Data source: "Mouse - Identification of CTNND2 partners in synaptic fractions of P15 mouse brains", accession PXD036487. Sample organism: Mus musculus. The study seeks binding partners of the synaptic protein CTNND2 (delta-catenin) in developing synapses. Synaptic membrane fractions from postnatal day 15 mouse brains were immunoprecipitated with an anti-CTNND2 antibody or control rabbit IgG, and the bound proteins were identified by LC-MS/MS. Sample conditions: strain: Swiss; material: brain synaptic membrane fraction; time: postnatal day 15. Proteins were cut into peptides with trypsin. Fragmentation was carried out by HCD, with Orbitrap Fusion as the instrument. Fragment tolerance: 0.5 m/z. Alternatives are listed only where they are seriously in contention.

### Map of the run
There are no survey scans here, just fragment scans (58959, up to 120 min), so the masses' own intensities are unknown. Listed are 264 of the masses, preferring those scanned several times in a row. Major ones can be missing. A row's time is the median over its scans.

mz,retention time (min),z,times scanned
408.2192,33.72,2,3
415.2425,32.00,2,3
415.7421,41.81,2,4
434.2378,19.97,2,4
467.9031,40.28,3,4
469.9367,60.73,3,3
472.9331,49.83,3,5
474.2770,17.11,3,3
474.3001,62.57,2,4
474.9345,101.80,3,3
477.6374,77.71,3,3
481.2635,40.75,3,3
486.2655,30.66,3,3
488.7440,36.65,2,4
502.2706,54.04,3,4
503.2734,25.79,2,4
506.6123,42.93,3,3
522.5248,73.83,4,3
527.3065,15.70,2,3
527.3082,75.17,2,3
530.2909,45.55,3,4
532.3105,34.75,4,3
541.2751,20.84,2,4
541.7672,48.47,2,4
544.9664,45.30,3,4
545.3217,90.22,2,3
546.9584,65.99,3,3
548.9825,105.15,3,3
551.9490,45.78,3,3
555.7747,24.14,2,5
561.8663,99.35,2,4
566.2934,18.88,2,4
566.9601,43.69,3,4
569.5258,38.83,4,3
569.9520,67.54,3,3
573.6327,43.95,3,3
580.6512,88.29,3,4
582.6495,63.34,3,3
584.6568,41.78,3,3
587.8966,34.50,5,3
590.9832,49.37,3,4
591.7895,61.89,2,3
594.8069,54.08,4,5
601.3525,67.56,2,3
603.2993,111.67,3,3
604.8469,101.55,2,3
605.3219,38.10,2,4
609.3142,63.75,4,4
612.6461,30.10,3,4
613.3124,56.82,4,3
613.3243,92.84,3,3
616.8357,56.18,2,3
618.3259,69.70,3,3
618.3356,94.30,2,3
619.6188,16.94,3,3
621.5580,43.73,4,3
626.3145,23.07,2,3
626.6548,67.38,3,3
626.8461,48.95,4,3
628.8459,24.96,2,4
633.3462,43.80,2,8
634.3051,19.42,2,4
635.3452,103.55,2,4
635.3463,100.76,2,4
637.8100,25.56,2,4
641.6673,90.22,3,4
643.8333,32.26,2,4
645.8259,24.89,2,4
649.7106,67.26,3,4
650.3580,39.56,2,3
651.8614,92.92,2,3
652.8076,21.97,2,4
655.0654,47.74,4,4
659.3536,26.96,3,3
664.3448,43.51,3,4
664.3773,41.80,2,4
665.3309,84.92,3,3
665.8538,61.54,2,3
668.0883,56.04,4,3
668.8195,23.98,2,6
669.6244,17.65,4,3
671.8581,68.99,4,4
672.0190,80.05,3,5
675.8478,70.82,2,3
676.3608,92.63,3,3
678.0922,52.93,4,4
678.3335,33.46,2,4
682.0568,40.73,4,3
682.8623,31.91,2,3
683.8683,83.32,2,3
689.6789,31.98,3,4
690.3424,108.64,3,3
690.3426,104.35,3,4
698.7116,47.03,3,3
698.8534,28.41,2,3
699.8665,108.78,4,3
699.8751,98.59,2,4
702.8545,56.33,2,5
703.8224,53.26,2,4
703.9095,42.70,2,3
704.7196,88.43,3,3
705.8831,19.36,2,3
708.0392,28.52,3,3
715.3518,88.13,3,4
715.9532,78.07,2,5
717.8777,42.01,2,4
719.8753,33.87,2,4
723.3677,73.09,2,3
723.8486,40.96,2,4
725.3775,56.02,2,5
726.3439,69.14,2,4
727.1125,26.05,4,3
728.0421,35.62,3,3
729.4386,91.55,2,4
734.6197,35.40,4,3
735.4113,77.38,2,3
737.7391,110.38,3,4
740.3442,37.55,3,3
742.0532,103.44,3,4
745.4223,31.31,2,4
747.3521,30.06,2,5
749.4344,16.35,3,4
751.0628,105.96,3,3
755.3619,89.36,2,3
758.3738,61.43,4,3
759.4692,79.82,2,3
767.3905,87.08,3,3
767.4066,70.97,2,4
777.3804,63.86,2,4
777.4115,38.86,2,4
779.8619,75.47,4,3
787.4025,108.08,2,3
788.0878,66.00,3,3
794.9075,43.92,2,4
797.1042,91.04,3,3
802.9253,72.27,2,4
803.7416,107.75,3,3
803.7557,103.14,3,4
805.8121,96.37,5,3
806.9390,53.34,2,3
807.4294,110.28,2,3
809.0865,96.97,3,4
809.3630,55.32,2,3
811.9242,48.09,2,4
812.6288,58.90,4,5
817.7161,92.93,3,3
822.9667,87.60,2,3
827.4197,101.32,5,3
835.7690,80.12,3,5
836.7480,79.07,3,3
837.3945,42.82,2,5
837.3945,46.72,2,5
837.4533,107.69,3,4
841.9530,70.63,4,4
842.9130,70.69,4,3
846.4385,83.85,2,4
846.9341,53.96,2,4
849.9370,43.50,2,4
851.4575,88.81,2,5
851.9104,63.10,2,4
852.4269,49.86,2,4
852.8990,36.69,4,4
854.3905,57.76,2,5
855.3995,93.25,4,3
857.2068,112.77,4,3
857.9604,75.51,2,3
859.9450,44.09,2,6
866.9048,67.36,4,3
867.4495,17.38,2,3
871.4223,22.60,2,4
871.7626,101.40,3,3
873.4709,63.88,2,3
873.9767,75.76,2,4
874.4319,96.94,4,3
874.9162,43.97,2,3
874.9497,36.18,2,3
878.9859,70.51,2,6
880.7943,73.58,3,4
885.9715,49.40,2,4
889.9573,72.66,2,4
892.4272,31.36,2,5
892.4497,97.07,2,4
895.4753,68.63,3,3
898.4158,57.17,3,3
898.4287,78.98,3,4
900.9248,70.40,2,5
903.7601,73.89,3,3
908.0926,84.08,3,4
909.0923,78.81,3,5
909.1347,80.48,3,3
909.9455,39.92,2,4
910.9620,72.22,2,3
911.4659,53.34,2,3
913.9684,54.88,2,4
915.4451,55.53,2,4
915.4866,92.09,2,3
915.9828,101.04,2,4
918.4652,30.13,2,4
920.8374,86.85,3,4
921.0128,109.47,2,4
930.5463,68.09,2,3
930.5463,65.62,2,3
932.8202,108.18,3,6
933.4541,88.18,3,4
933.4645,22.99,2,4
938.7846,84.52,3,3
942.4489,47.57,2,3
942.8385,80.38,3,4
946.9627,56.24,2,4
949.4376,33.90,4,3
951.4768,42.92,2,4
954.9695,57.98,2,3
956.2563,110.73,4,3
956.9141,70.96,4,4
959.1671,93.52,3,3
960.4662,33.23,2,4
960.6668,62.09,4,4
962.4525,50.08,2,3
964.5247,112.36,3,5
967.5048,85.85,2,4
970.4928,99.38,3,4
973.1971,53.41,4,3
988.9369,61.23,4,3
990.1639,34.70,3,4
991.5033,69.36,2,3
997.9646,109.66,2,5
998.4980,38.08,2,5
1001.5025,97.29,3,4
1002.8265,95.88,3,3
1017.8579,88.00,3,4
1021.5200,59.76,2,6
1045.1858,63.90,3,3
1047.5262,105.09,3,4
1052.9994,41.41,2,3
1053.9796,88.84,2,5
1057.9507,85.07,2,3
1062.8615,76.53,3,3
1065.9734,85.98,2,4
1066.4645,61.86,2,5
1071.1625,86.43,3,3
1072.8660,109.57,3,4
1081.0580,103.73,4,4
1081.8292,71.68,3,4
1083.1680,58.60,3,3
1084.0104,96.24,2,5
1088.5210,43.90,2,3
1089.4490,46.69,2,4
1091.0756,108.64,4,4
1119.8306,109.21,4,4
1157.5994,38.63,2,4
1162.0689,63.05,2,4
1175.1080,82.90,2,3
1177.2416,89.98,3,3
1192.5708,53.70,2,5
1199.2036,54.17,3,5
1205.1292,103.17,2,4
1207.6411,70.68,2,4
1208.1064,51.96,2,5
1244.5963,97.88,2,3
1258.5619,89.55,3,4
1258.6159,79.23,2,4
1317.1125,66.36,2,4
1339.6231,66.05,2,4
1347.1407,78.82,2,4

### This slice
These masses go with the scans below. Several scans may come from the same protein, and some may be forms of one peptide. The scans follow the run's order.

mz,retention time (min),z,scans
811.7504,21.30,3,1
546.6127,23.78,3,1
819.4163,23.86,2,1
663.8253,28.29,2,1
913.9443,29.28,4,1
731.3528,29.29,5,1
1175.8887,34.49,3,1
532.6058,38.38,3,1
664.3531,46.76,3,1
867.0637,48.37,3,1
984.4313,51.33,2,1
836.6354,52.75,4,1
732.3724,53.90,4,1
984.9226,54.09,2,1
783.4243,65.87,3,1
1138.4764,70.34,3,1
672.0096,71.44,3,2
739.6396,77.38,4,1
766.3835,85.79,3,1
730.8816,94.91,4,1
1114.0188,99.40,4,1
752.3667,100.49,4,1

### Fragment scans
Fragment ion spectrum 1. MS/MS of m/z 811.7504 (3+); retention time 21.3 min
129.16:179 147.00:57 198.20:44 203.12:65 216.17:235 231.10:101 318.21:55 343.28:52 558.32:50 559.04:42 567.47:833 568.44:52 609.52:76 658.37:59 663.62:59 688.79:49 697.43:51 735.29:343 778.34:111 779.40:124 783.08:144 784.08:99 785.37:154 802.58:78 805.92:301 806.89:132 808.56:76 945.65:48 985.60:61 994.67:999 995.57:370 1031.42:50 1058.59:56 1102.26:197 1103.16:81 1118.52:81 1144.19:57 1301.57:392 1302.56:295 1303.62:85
Peak identities: 129.16 y1-H2O+, 147.00 y1+, 203.12 a2+, 231.10 b2+, 318.21 b3+, 343.28 y3+, 558.32 y5+, 609.52 y11++, 658.37 b12++, 663.62 y18+++, 735.29 y20+++, 778.34 y21+++, 805.92 prec-H2O+++, 985.60 y18-H2O++, 994.67 y18++, 1031.42 y9+, 1058.59 y19++, 1102.26 y20++, 1118.52 y10+, 1144.19 b21++
Leading candidate: TESKPSVTEKEVSSKEEQSPVK
Estimated probability: 99%

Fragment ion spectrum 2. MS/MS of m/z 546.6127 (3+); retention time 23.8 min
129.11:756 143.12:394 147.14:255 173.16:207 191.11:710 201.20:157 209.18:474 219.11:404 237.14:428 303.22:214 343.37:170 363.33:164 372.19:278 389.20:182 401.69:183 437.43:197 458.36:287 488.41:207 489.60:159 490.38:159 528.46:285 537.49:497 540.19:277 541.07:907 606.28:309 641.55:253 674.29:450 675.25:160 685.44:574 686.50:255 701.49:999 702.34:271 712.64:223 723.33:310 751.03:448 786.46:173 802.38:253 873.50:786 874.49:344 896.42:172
Peak identities: 209.18 a2+, 219.11 b2-H2O+, 237.14 b2+, 303.22 y2+, 401.69 y6++, 458.36 y7++, 674.29 y5+, 675.25 y5+ isotope, 701.49 y11++, 723.33 b6+, 751.03 y12++, 802.38 y6+
Leading candidate: HVIEDEIKQNEQR
Estimated probability: 99%

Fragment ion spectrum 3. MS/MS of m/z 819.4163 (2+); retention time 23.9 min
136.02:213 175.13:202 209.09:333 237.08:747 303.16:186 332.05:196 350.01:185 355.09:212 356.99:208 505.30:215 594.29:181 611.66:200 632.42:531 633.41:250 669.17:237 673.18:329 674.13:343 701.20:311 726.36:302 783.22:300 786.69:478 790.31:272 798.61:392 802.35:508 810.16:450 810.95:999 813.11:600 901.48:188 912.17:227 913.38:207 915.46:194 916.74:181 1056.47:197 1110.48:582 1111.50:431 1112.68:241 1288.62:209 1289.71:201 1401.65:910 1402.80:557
Same neutral mass as scan 2, in a different charge state and at about the same time. Shared peaks include scan 2's b2+, y2+, y5+, y6+ and y11++.
Peak identities: 175.13 y1+, 209.09 a2+, 237.08 b2+, 303.16 y2+, 332.05 b3-H2O+, 350.01 b3+, 594.29 b5+, 674.13 y5+, 701.20 y11++, 802.35 y6+, 810.16 prec-H2O++, 915.46 y7+, 1288.62 y10+, 1289.71 y10+ isotope, 1401.65 y11+, 1402.80 y11+ isotope
Leading candidate: HVIEDEIKQNEQR
Estimated probability: 99%

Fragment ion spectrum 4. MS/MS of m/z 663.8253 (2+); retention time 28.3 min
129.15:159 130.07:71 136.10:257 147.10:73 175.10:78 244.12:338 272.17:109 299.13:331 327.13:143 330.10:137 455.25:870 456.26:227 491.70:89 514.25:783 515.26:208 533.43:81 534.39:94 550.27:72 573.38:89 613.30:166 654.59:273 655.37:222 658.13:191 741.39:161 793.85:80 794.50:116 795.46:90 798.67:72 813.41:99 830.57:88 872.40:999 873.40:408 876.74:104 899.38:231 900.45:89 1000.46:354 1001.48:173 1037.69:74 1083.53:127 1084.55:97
Peak identities: 175.10 y1+, 299.13 a2+, 327.13 b2+, 491.70 y10-H2O++, 514.25 y5+, 515.26 y5+ isotope, 573.38 y11-H2O++, 613.30 y6+, 741.39 y7+, 813.41 b7+, 899.38 y9+, 900.45 y9+ isotope, 1000.46 y10+, 1001.48 y10+ isotope
Leading candidate: YYTGTQVPGQGR
Estimated probability: 99%

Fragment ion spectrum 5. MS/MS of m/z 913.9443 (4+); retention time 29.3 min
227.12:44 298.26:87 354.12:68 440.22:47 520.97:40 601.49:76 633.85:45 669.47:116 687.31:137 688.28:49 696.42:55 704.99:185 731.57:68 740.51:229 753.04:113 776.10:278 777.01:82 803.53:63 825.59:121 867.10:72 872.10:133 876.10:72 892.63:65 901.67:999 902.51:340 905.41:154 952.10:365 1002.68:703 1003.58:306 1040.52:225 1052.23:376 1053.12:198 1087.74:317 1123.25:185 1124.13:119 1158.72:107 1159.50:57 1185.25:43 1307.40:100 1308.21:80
Peak identities: 440.22 b4-NH3+, 520.97 b9++, 601.49 y17+++, 633.85 b11++, 669.47 b12++ or b6-H2O+, 687.31 b6+, 688.28 b6+ isotope, 704.99 b13++, 740.51 b14++, 753.04 y14++, 776.10 b15++, 825.59 b16++, 872.10 y26+++, 876.10 b17++, 892.63 y17-H2O++, 901.67 y17++, 952.10 y18++, 1002.68 y19++, 1040.52 b9+, 1052.23 y20++, 1087.74 y21++, 1123.25 y22++, 1158.72 y23++, 1185.25 y24-H2O++, 1307.40 y26++
Leading candidate: KAQEETPQQPEAAAAVTTPVTPAGHSHPETNSNEK
Estimated probability: 90%

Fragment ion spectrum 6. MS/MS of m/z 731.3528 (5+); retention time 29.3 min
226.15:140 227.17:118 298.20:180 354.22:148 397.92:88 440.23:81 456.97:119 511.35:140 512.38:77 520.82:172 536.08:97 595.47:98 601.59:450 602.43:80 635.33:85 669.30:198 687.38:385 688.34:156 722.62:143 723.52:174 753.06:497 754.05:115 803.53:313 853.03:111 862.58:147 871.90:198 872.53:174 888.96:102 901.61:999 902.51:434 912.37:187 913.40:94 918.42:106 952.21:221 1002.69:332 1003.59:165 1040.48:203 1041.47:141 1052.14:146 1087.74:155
The same neutral mass as scan 5, in a different charge state and at about the same time. Shared peaks include scan 5's y14++, y17++, y17+++, y18++, y19++, y20++, y21++ and y26+++.
Peak identities: 440.23 b4-NH3+, 520.82 b9++, 601.59 y17+++, 635.33 y18+++, 687.38 b6+, 688.34 b6+ isotope, 753.06 y14++, 803.53 y15++, 853.03 y16++, 871.90 y26+++, 901.61 y17++, 912.37 b8+, 913.40 b8+ isotope, 918.42 y8+, 952.21 y18++, 1002.69 y19++, 1040.48 b9+, 1041.47 b9+ isotope, 1052.14 y20++, 1087.74 y21++
Leading candidate: KAQEETPQQPEAAAAVTTPVTPAGHSHPETNSNEK
Estimated probability: 90%

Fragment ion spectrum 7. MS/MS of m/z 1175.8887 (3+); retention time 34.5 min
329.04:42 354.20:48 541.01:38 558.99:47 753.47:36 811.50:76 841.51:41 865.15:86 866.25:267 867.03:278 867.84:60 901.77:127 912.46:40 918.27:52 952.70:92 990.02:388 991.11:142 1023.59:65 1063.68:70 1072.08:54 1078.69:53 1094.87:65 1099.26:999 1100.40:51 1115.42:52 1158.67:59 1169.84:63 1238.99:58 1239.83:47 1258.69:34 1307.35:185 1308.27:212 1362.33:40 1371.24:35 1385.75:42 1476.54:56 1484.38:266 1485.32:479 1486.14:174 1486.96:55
Peak identities: 329.04 b3+, 866.25 y26-NH3+++ or y26-H2O+++, 901.77 y17++, 912.46 b8+, 918.27 y8+, 1078.69 y21-H2O++, 1158.67 y23++, 1169.84 prec-H2O+++, 1258.69 y25++, 1307.35 y26++, 1362.33 y27-H2O++, 1371.24 y27++
Leading candidate: AQEETPQQPEAAAAVTTPVTPAGHSHPETNSNEK selected as M+1
Estimated probability: 40%
Also possible: AQEETPQQPEAAAAVTTPVTPAGHSHPETN(deam)SNEK (confidence 5%); AQEETPQQPEAAAAVTTPVTPAGHSHPETNSN(deam)EK (confidence 5%)

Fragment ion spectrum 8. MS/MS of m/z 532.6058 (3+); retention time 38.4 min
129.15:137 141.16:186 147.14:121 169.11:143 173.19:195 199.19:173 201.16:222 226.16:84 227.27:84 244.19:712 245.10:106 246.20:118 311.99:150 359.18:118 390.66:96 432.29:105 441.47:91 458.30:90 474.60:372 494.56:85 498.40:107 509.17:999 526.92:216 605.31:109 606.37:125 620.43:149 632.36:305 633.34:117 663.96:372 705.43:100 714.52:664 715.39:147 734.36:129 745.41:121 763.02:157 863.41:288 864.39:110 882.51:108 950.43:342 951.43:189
Peak identities: 141.16 a2+, 169.11 b2+, 246.20 y2+, 432.29 y4+, 498.40 y9++, 509.17 y14+++, 526.92 prec-H2O+++, 620.43 y11++, 632.36 y6+, 633.34 y6+ isotope, 663.96 y12++, 714.52 y13++, 745.41 y7+, 763.02 y14++, 882.51 y8+
Leading candidate: APTSDEIHITVGEAR
Estimated probability: 99%

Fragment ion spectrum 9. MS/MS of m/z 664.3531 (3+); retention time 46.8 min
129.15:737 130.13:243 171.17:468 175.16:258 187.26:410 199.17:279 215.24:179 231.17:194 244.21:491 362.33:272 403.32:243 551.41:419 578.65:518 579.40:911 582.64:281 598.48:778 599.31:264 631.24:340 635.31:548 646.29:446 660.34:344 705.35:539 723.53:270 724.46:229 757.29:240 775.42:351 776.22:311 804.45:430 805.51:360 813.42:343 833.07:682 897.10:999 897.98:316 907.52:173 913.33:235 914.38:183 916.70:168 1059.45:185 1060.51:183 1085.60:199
Peak identities: 171.17 a2+, 175.16 y1+, 199.17 b2+, 598.48 y15+++ or b11-H2O++, 775.42 y13++, 833.07 y14++, 897.10 y15++, 907.52 y7+
Leading candidate: VVKDLSAEELEAFQKER
Estimated probability: 90%

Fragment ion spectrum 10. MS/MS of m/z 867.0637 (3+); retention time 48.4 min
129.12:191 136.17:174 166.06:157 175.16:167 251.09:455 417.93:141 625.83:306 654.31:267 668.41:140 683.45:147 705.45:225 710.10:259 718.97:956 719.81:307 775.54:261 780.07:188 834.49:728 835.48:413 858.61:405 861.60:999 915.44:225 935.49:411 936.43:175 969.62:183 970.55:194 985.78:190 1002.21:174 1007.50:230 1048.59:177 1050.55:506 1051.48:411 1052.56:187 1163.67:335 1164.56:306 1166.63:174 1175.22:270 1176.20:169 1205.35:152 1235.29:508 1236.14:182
Peak identities: 129.12 y1-H2O+, 136.17 imm Y, 251.09 b2+, 417.93 y7++ or b11+++, 625.83 b11++, 654.31 b12++, 718.97 b13++, 775.54 b14++, 834.49 y7+, 835.48 y7+ isotope, 935.49 y8+, 936.43 y8+ isotope, 970.55 y17++, 1050.55 y9+, 1051.48 y9+ isotope, 1163.67 y10+, 1164.56 y10+ isotope, 1175.22 y21++
Leading candidate: IHSANHMDDNDGELDTPINYSLK
Estimated probability: 90%

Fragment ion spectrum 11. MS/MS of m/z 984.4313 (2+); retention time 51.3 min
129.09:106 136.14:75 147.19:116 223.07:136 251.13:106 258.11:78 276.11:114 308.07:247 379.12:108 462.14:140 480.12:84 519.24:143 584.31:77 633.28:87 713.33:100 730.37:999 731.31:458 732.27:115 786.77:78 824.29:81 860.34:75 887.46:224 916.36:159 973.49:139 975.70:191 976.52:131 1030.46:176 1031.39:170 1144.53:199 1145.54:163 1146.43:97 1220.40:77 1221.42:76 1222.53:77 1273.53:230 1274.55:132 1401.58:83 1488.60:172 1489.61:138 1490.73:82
Peak identities: 129.09 y1-H2O+, 136.14 imm Y, 147.19 y1+, 223.07 a2+, 251.13 b2+, 258.11 y2-H2O+, 276.11 y2+, 308.07 b3+, 379.12 b4+, 462.14 b5-H2O+ or y3+, 480.12 b5+, 519.24 y4+, 633.28 y5+, 713.33 y6-NH3+, 730.37 y6+, 731.31 y6+ isotope, 824.29 b8+, 916.36 y7+, 973.49 y8+, 975.70 prec-H2O++, 1030.46 y9+, 1144.53 y10+, 1145.54 y10+ isotope, 1220.40 b12-H2O+, 1273.53 y11+, 1274.55 y11+ isotope, 1401.58 y12+, 1488.60 y13+
Leading candidate: SYGATSQENGGWPNGWEK
Estimated probability: 99%

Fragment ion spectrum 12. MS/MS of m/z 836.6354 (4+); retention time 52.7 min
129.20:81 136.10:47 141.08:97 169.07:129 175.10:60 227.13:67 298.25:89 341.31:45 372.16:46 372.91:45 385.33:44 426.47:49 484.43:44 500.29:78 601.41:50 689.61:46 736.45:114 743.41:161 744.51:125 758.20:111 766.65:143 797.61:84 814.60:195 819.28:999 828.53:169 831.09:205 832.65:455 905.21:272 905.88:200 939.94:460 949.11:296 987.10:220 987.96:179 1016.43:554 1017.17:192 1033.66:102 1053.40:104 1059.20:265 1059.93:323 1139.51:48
Peak identities: 141.08 a2+, 169.07 b2+, 175.10 y1+, 298.25 b3+, 385.33 b4+, 484.43 y8++, 500.29 b5+, 601.41 y5+, 766.65 y19+++, 905.21 y23+++, 949.11 y24+++, 1016.43 y26+++, 1059.20 y27+++ or b19-H2O++
Leading candidate: APESDMGDEDQDQERDAVFLKDNHLAIER
Estimated probability: 90%

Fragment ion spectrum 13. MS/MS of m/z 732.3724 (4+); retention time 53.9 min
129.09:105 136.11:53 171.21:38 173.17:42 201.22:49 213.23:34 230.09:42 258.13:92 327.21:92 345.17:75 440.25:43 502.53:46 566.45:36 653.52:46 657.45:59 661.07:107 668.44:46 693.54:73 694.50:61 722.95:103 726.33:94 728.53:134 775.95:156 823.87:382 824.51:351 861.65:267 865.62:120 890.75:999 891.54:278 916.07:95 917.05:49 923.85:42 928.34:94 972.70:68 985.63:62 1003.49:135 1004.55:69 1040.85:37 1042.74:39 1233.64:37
Peak identities: 230.09 a3+, 258.13 b3+, 327.21 b4-H2O+, 345.17 b4+, 502.53 y9++, 566.45 y10++, 775.95 y20+++, 823.87 y22+++, 861.65 y23+++, 865.62 y15++, 890.75 y24+++, 916.07 y16++, 928.34 y25+++, 972.70 y17++, 985.63 y9-H2O+, 1003.49 y9+, 1004.55 y9+ isotope
Leading candidate: SGISLGSPFHLTPDQEEKPFTSNKGPR
Estimated probability: 99%

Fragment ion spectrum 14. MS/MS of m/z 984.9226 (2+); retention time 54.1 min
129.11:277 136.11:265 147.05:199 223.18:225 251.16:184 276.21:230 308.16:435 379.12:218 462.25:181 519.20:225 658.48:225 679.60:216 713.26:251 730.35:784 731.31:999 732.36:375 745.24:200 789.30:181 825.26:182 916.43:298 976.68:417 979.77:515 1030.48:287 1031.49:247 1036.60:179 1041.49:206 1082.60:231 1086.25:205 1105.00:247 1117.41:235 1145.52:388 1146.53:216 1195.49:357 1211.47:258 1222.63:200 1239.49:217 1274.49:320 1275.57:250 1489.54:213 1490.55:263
Relative to scan 11, the neutral mass is about 0.98 Da heavier. Shared peaks include that scan's b3+, b4+, y1+, y2+, y4+, y6+, y7+ and y9+.
Peak identities: 129.11 y1-H2O+, 136.11 imm Y, 147.05 y1+, 223.18 a2+, 251.16 b2+, 276.21 y2+, 308.16 b3+, 379.12 b4+, 462.25 y3+, 519.20 y4+, 713.26 y6-NH3+, 730.35 y6+, 745.24 y13++, 916.43 y7+, 1030.48 y9+, 1145.52 y10+, 1146.53 y10+ isotope, 1211.47 a12+, 1239.49 b12+, 1274.49 y11+, 1275.57 y11+ isotope, 1489.54 y13+, 1490.55 b15-NH3+
Leading candidate: SYGATSQEN(deam)GGWPNGWEK
Estimated probability: 95%

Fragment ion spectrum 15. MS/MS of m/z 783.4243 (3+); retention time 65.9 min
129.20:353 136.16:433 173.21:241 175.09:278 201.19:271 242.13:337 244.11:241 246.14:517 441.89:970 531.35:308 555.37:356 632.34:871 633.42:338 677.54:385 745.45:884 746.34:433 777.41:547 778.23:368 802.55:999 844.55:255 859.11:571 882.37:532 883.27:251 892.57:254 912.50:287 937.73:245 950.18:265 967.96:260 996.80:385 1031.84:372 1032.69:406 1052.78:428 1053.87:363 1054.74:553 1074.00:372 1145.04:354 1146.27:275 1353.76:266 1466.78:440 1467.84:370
Compared with scan 8, the neutral mass is about 752.46 Da heavier. The peaks in common include scan 8's y2+, y6+, y7+ and y8+.
Peak identities: 175.09 y1+, 242.13 b2+, 246.14 y2+, 441.89 y8++, 531.35 y5+, 555.37 b10++, 632.34 y6+, 633.42 y6+ isotope, 677.54 b12++, 745.45 y7+, 746.34 y7+ isotope, 777.41 prec-H2O+++, 802.55 b14++, 859.11 b15++, 882.37 y8+, 883.27 y8+ isotope, 950.18 b17-H2O++, 1353.76 b12+, 1466.78 b13+, 1467.84 b13+ isotope
Leading candidate: LQLEIRAPTSDEIHITVGEAR
Estimated probability: 90%

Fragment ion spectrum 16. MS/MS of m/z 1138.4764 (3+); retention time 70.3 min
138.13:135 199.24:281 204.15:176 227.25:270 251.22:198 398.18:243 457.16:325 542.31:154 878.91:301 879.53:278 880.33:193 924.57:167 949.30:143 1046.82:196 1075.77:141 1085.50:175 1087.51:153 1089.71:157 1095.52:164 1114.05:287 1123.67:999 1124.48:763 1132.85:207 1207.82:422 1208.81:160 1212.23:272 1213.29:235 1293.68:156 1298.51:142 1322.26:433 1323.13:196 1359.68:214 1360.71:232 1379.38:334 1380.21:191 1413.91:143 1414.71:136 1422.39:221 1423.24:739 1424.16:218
Peak identities: 199.24 a2+, 227.25 b2+, 457.16 b4+, 542.31 a5+, 924.57 y17++, 1046.82 y19++, 1212.23 y22++, 1293.68 y23++, 1322.26 y24++, 1379.38 y25++, 1422.39 y26++
Leading candidate: LLDDISNGYDDTEDGGHTLGDCSYSYETTEK
Estimated probability: 90%

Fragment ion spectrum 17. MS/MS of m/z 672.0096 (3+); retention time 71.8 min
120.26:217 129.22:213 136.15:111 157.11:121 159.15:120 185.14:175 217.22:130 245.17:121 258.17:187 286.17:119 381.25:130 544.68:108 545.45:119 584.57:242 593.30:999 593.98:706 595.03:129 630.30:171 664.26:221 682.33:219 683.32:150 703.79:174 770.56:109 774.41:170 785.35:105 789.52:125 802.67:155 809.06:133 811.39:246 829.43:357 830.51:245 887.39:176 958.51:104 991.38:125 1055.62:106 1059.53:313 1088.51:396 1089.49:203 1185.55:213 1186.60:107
Peak identities: 157.11 y1-H2O+, 217.22 b2+, 544.68 y11++, 545.45 y5+, 770.56 b17++, 991.38 y10+, 1088.51 y11+, 1089.49 y11+ isotope
Leading candidate: DTPKGAGRAAPASSSNATTPR selected as M+1
Estimated probability: 65%
Also possible: RMGPGAASGGERPNLKIDST (confidence 5%)
Different peptides fit this precursor.

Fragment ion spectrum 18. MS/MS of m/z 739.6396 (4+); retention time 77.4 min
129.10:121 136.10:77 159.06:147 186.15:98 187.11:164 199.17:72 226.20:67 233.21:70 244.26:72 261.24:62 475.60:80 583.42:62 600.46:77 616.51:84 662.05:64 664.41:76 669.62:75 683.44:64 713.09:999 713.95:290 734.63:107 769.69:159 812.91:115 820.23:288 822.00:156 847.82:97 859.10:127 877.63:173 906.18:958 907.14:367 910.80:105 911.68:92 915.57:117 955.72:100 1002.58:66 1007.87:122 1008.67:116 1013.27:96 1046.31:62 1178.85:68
Peak identities: 159.06 imm W, 187.11 b2+, 244.26 b5++, 583.42 b6-NH3+, 600.46 b6+, 664.41 y11++, 683.44 b7-H2O+, 713.09 y12++, 769.69 y13++, 820.23 y14++, 877.63 y15++, 906.18 y16++, 915.57 b10-NH3+, 955.72 y17++, 1046.31 b11+, 1178.85 y22++
Leading candidate: SVVNSITGSSNVGDTLPTGQLSNIPWRR
Estimated probability: 90%

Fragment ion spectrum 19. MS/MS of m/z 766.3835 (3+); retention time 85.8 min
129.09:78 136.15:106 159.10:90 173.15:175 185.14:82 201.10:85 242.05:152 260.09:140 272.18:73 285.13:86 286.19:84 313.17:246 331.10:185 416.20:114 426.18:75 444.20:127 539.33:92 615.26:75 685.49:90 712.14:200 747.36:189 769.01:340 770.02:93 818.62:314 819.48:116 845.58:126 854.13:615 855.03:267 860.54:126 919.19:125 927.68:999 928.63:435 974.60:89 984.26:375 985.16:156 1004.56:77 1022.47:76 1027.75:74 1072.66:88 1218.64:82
Peak identities: 129.09 y1-H2O+, 173.15 b2+, 242.05 b3-H2O+, 260.09 b3+, 285.13 y2-H2O+, 313.17 b4-H2O+, 331.10 b4+, 416.20 a5+, 426.18 b5-H2O+, 444.20 b5+, 615.26 y6-H2O+, 712.14 y13++, 747.36 y7+, 769.01 y14++, 818.62 y15++, 854.13 y16++, 860.54 y8+, 927.68 y17++, 984.26 y18++, 1218.64 y11+
Leading candidate: GDSALFAVNGFNMLINGGSERK
Estimated probability: 99%

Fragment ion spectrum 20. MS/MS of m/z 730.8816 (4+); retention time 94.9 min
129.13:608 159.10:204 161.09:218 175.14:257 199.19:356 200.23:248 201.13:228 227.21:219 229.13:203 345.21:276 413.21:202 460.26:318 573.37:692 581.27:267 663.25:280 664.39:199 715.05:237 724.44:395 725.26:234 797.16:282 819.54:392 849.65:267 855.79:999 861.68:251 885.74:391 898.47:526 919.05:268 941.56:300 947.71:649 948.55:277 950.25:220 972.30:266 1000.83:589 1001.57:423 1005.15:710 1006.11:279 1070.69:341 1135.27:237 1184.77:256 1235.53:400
Peak identities: 129.13 y1-H2O+, 159.10 imm W, 229.13 b2+, 573.37 b15+++, 797.16 y12++, 855.79 y21+++, 861.68 y13++, 898.47 y22+++, 919.05 y14++, 941.56 y23+++, 947.71 y15++, 972.30 b17++, 1005.15 y16++, 1070.69 y17++, 1135.27 y18++, 1184.77 y19++
Leading candidate: VEKPVVEMDGDEMTRIIWQFIKEK
Estimated probability: 99%

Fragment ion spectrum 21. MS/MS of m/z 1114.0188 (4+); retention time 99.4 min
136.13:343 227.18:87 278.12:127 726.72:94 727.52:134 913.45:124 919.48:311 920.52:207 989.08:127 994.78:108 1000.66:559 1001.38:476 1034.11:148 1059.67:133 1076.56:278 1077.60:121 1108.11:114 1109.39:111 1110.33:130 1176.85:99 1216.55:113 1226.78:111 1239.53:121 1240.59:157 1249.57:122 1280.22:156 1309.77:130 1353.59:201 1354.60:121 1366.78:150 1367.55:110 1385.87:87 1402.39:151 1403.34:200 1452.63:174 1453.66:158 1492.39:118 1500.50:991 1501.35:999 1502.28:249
Peak identities: 136.13 imm Y, 227.18 b2+, 913.45 b8+, 919.48 y7+, 920.52 y7+ isotope, 1001.38 y26+++, 1076.56 b9+, 1077.60 b9+ isotope, 1239.53 b10+, 1353.59 b11+, 1354.60 b11+ isotope, 1403.34 y24++, 1452.63 b12+, 1453.66 b12+ isotope, 1492.39 y26-H2O++, 1501.35 y26++
Leading candidate: LLNQEEGEYYNVPVADADNCSLLQKFEACNYPLELYER
Estimated probability: 90%

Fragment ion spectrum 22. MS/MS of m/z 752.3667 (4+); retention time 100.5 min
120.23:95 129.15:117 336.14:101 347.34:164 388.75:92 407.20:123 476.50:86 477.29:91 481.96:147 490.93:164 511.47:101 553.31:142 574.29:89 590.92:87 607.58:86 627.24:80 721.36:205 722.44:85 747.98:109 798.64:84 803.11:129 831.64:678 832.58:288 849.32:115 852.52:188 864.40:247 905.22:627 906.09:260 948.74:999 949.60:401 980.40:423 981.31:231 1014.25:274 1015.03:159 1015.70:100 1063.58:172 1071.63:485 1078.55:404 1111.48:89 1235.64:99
Peak identities: 120.23 imm F, 129.15 y1-H2O+, 490.93 b9++, 553.31 y4+, 574.29 b5+, 721.36 b6+, 722.44 b6+ isotope, 747.98 prec-H2O++++, 803.11 y14++, 831.64 y15++, 852.52 b7+, 864.40 y7+, 905.22 y16++, 948.74 y17++, 980.40 b9+, 981.31 b9+ isotope, 1014.25 y18++, 1063.58 y9+, 1078.55 y20++, 1111.48 b10+
Leading candidate: TSRNDFMGAMSFGVSELLKAPVDGWYK
Estimated probability: 90%

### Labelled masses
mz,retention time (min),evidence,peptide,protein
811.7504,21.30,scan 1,TESKPSVTEKEVSSKEEQSPVK,Map1b
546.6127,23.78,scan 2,HVIEDEIKQNEQR,Apc
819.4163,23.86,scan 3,HVIEDEIKQNEQR,Apc
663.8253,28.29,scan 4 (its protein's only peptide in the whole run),YYTGTQVPGQGR,Adgrl1 (rests on one peptide)
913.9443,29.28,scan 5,KAQEETPQQPEAAAAVTTPVTPAGHSHPETNSNEK,Epb41l1
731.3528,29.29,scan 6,KAQEETPQQPEAAAAVTTPVTPAGHSHPETNSNEK,Epb41l1
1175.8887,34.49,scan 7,AQEETPQQPEAAAAVTTPVTPAGHSHPETNSNEK selected as M+1 (only a guess),"Epb41l1, if the peptide is right"
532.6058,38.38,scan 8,APTSDEIHITVGEAR,Prkcg
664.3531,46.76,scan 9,VVKDLSAEELEAFQKER,Mrpl11
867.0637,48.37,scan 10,IHSANHMDDNDGELDTPINYSLK,Apc
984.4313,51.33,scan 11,SYGATSQENGGWPNGWEK,Slc17a6
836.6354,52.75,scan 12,APESDMGDEDQDQERDAVFLKDNHLAIER,Epb41l1
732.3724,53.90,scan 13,SGISLGSPFHLTPDQEEKPFTSNKGPR,Apc
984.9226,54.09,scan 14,SYGATSQEN(deam)GGWPNGWEK,Slc17a6
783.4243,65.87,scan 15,LQLEIRAPTSDEIHITVGEAR,Prkcg
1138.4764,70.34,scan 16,LLDDISNGYDDTEDGGHTLGDCSYSYETTEK,Map1b
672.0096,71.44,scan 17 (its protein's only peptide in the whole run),DTPKGAGRAAPASSSNATTPR selected as M+1 (uncertain),"Mtus2, if the peptide is right (rests on one peptide)"
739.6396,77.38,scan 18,SVVNSITGSSNVGDTLPTGQLSNIPWRR,Ap3m1
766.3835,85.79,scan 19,GDSALFAVNGFNMLINGGSERK,Map1b
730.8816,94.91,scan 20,VEKPVVEMDGDEMTRIIWQFIKEK,Idh2
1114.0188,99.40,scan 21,LLNQEEGEYYNVPVADADNCSLLQKFEACNYPLELYER,Prkcg
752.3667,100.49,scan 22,TSRNDFMGAMSFGVSELLKAPVDGWYK,Prkcg

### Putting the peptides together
- Scans 1, 16 and 19: 3 peptides of Microtubule-associated protein 1B (Map1b, P14873). These scans cover residues 270-291, 596-617 and 1979-2009 of its 2464 residues.
- Scans 2, 3, 10 and 13: 3 peptides of Adenomatous polyposis coli protein (Apc, Q61315). These scans cover residues 1006-1028, 1052-1064 and 2140-2166 of its 2845 residues.
- Scans 5, 6 and 12: 2 peptides of Band 4.1-like protein 1 (Epb41l1, Q9Z2H5). These scans cover residues 13-47 and 575-603 of its 879 residues. Scan 7 may belong here too.
- Scans 8, 15, 21 and 22: 4 peptides of Protein kinase C gamma type (Prkcg, P63318). These scans cover residues 161-181 and 250-314 of its 697 residues.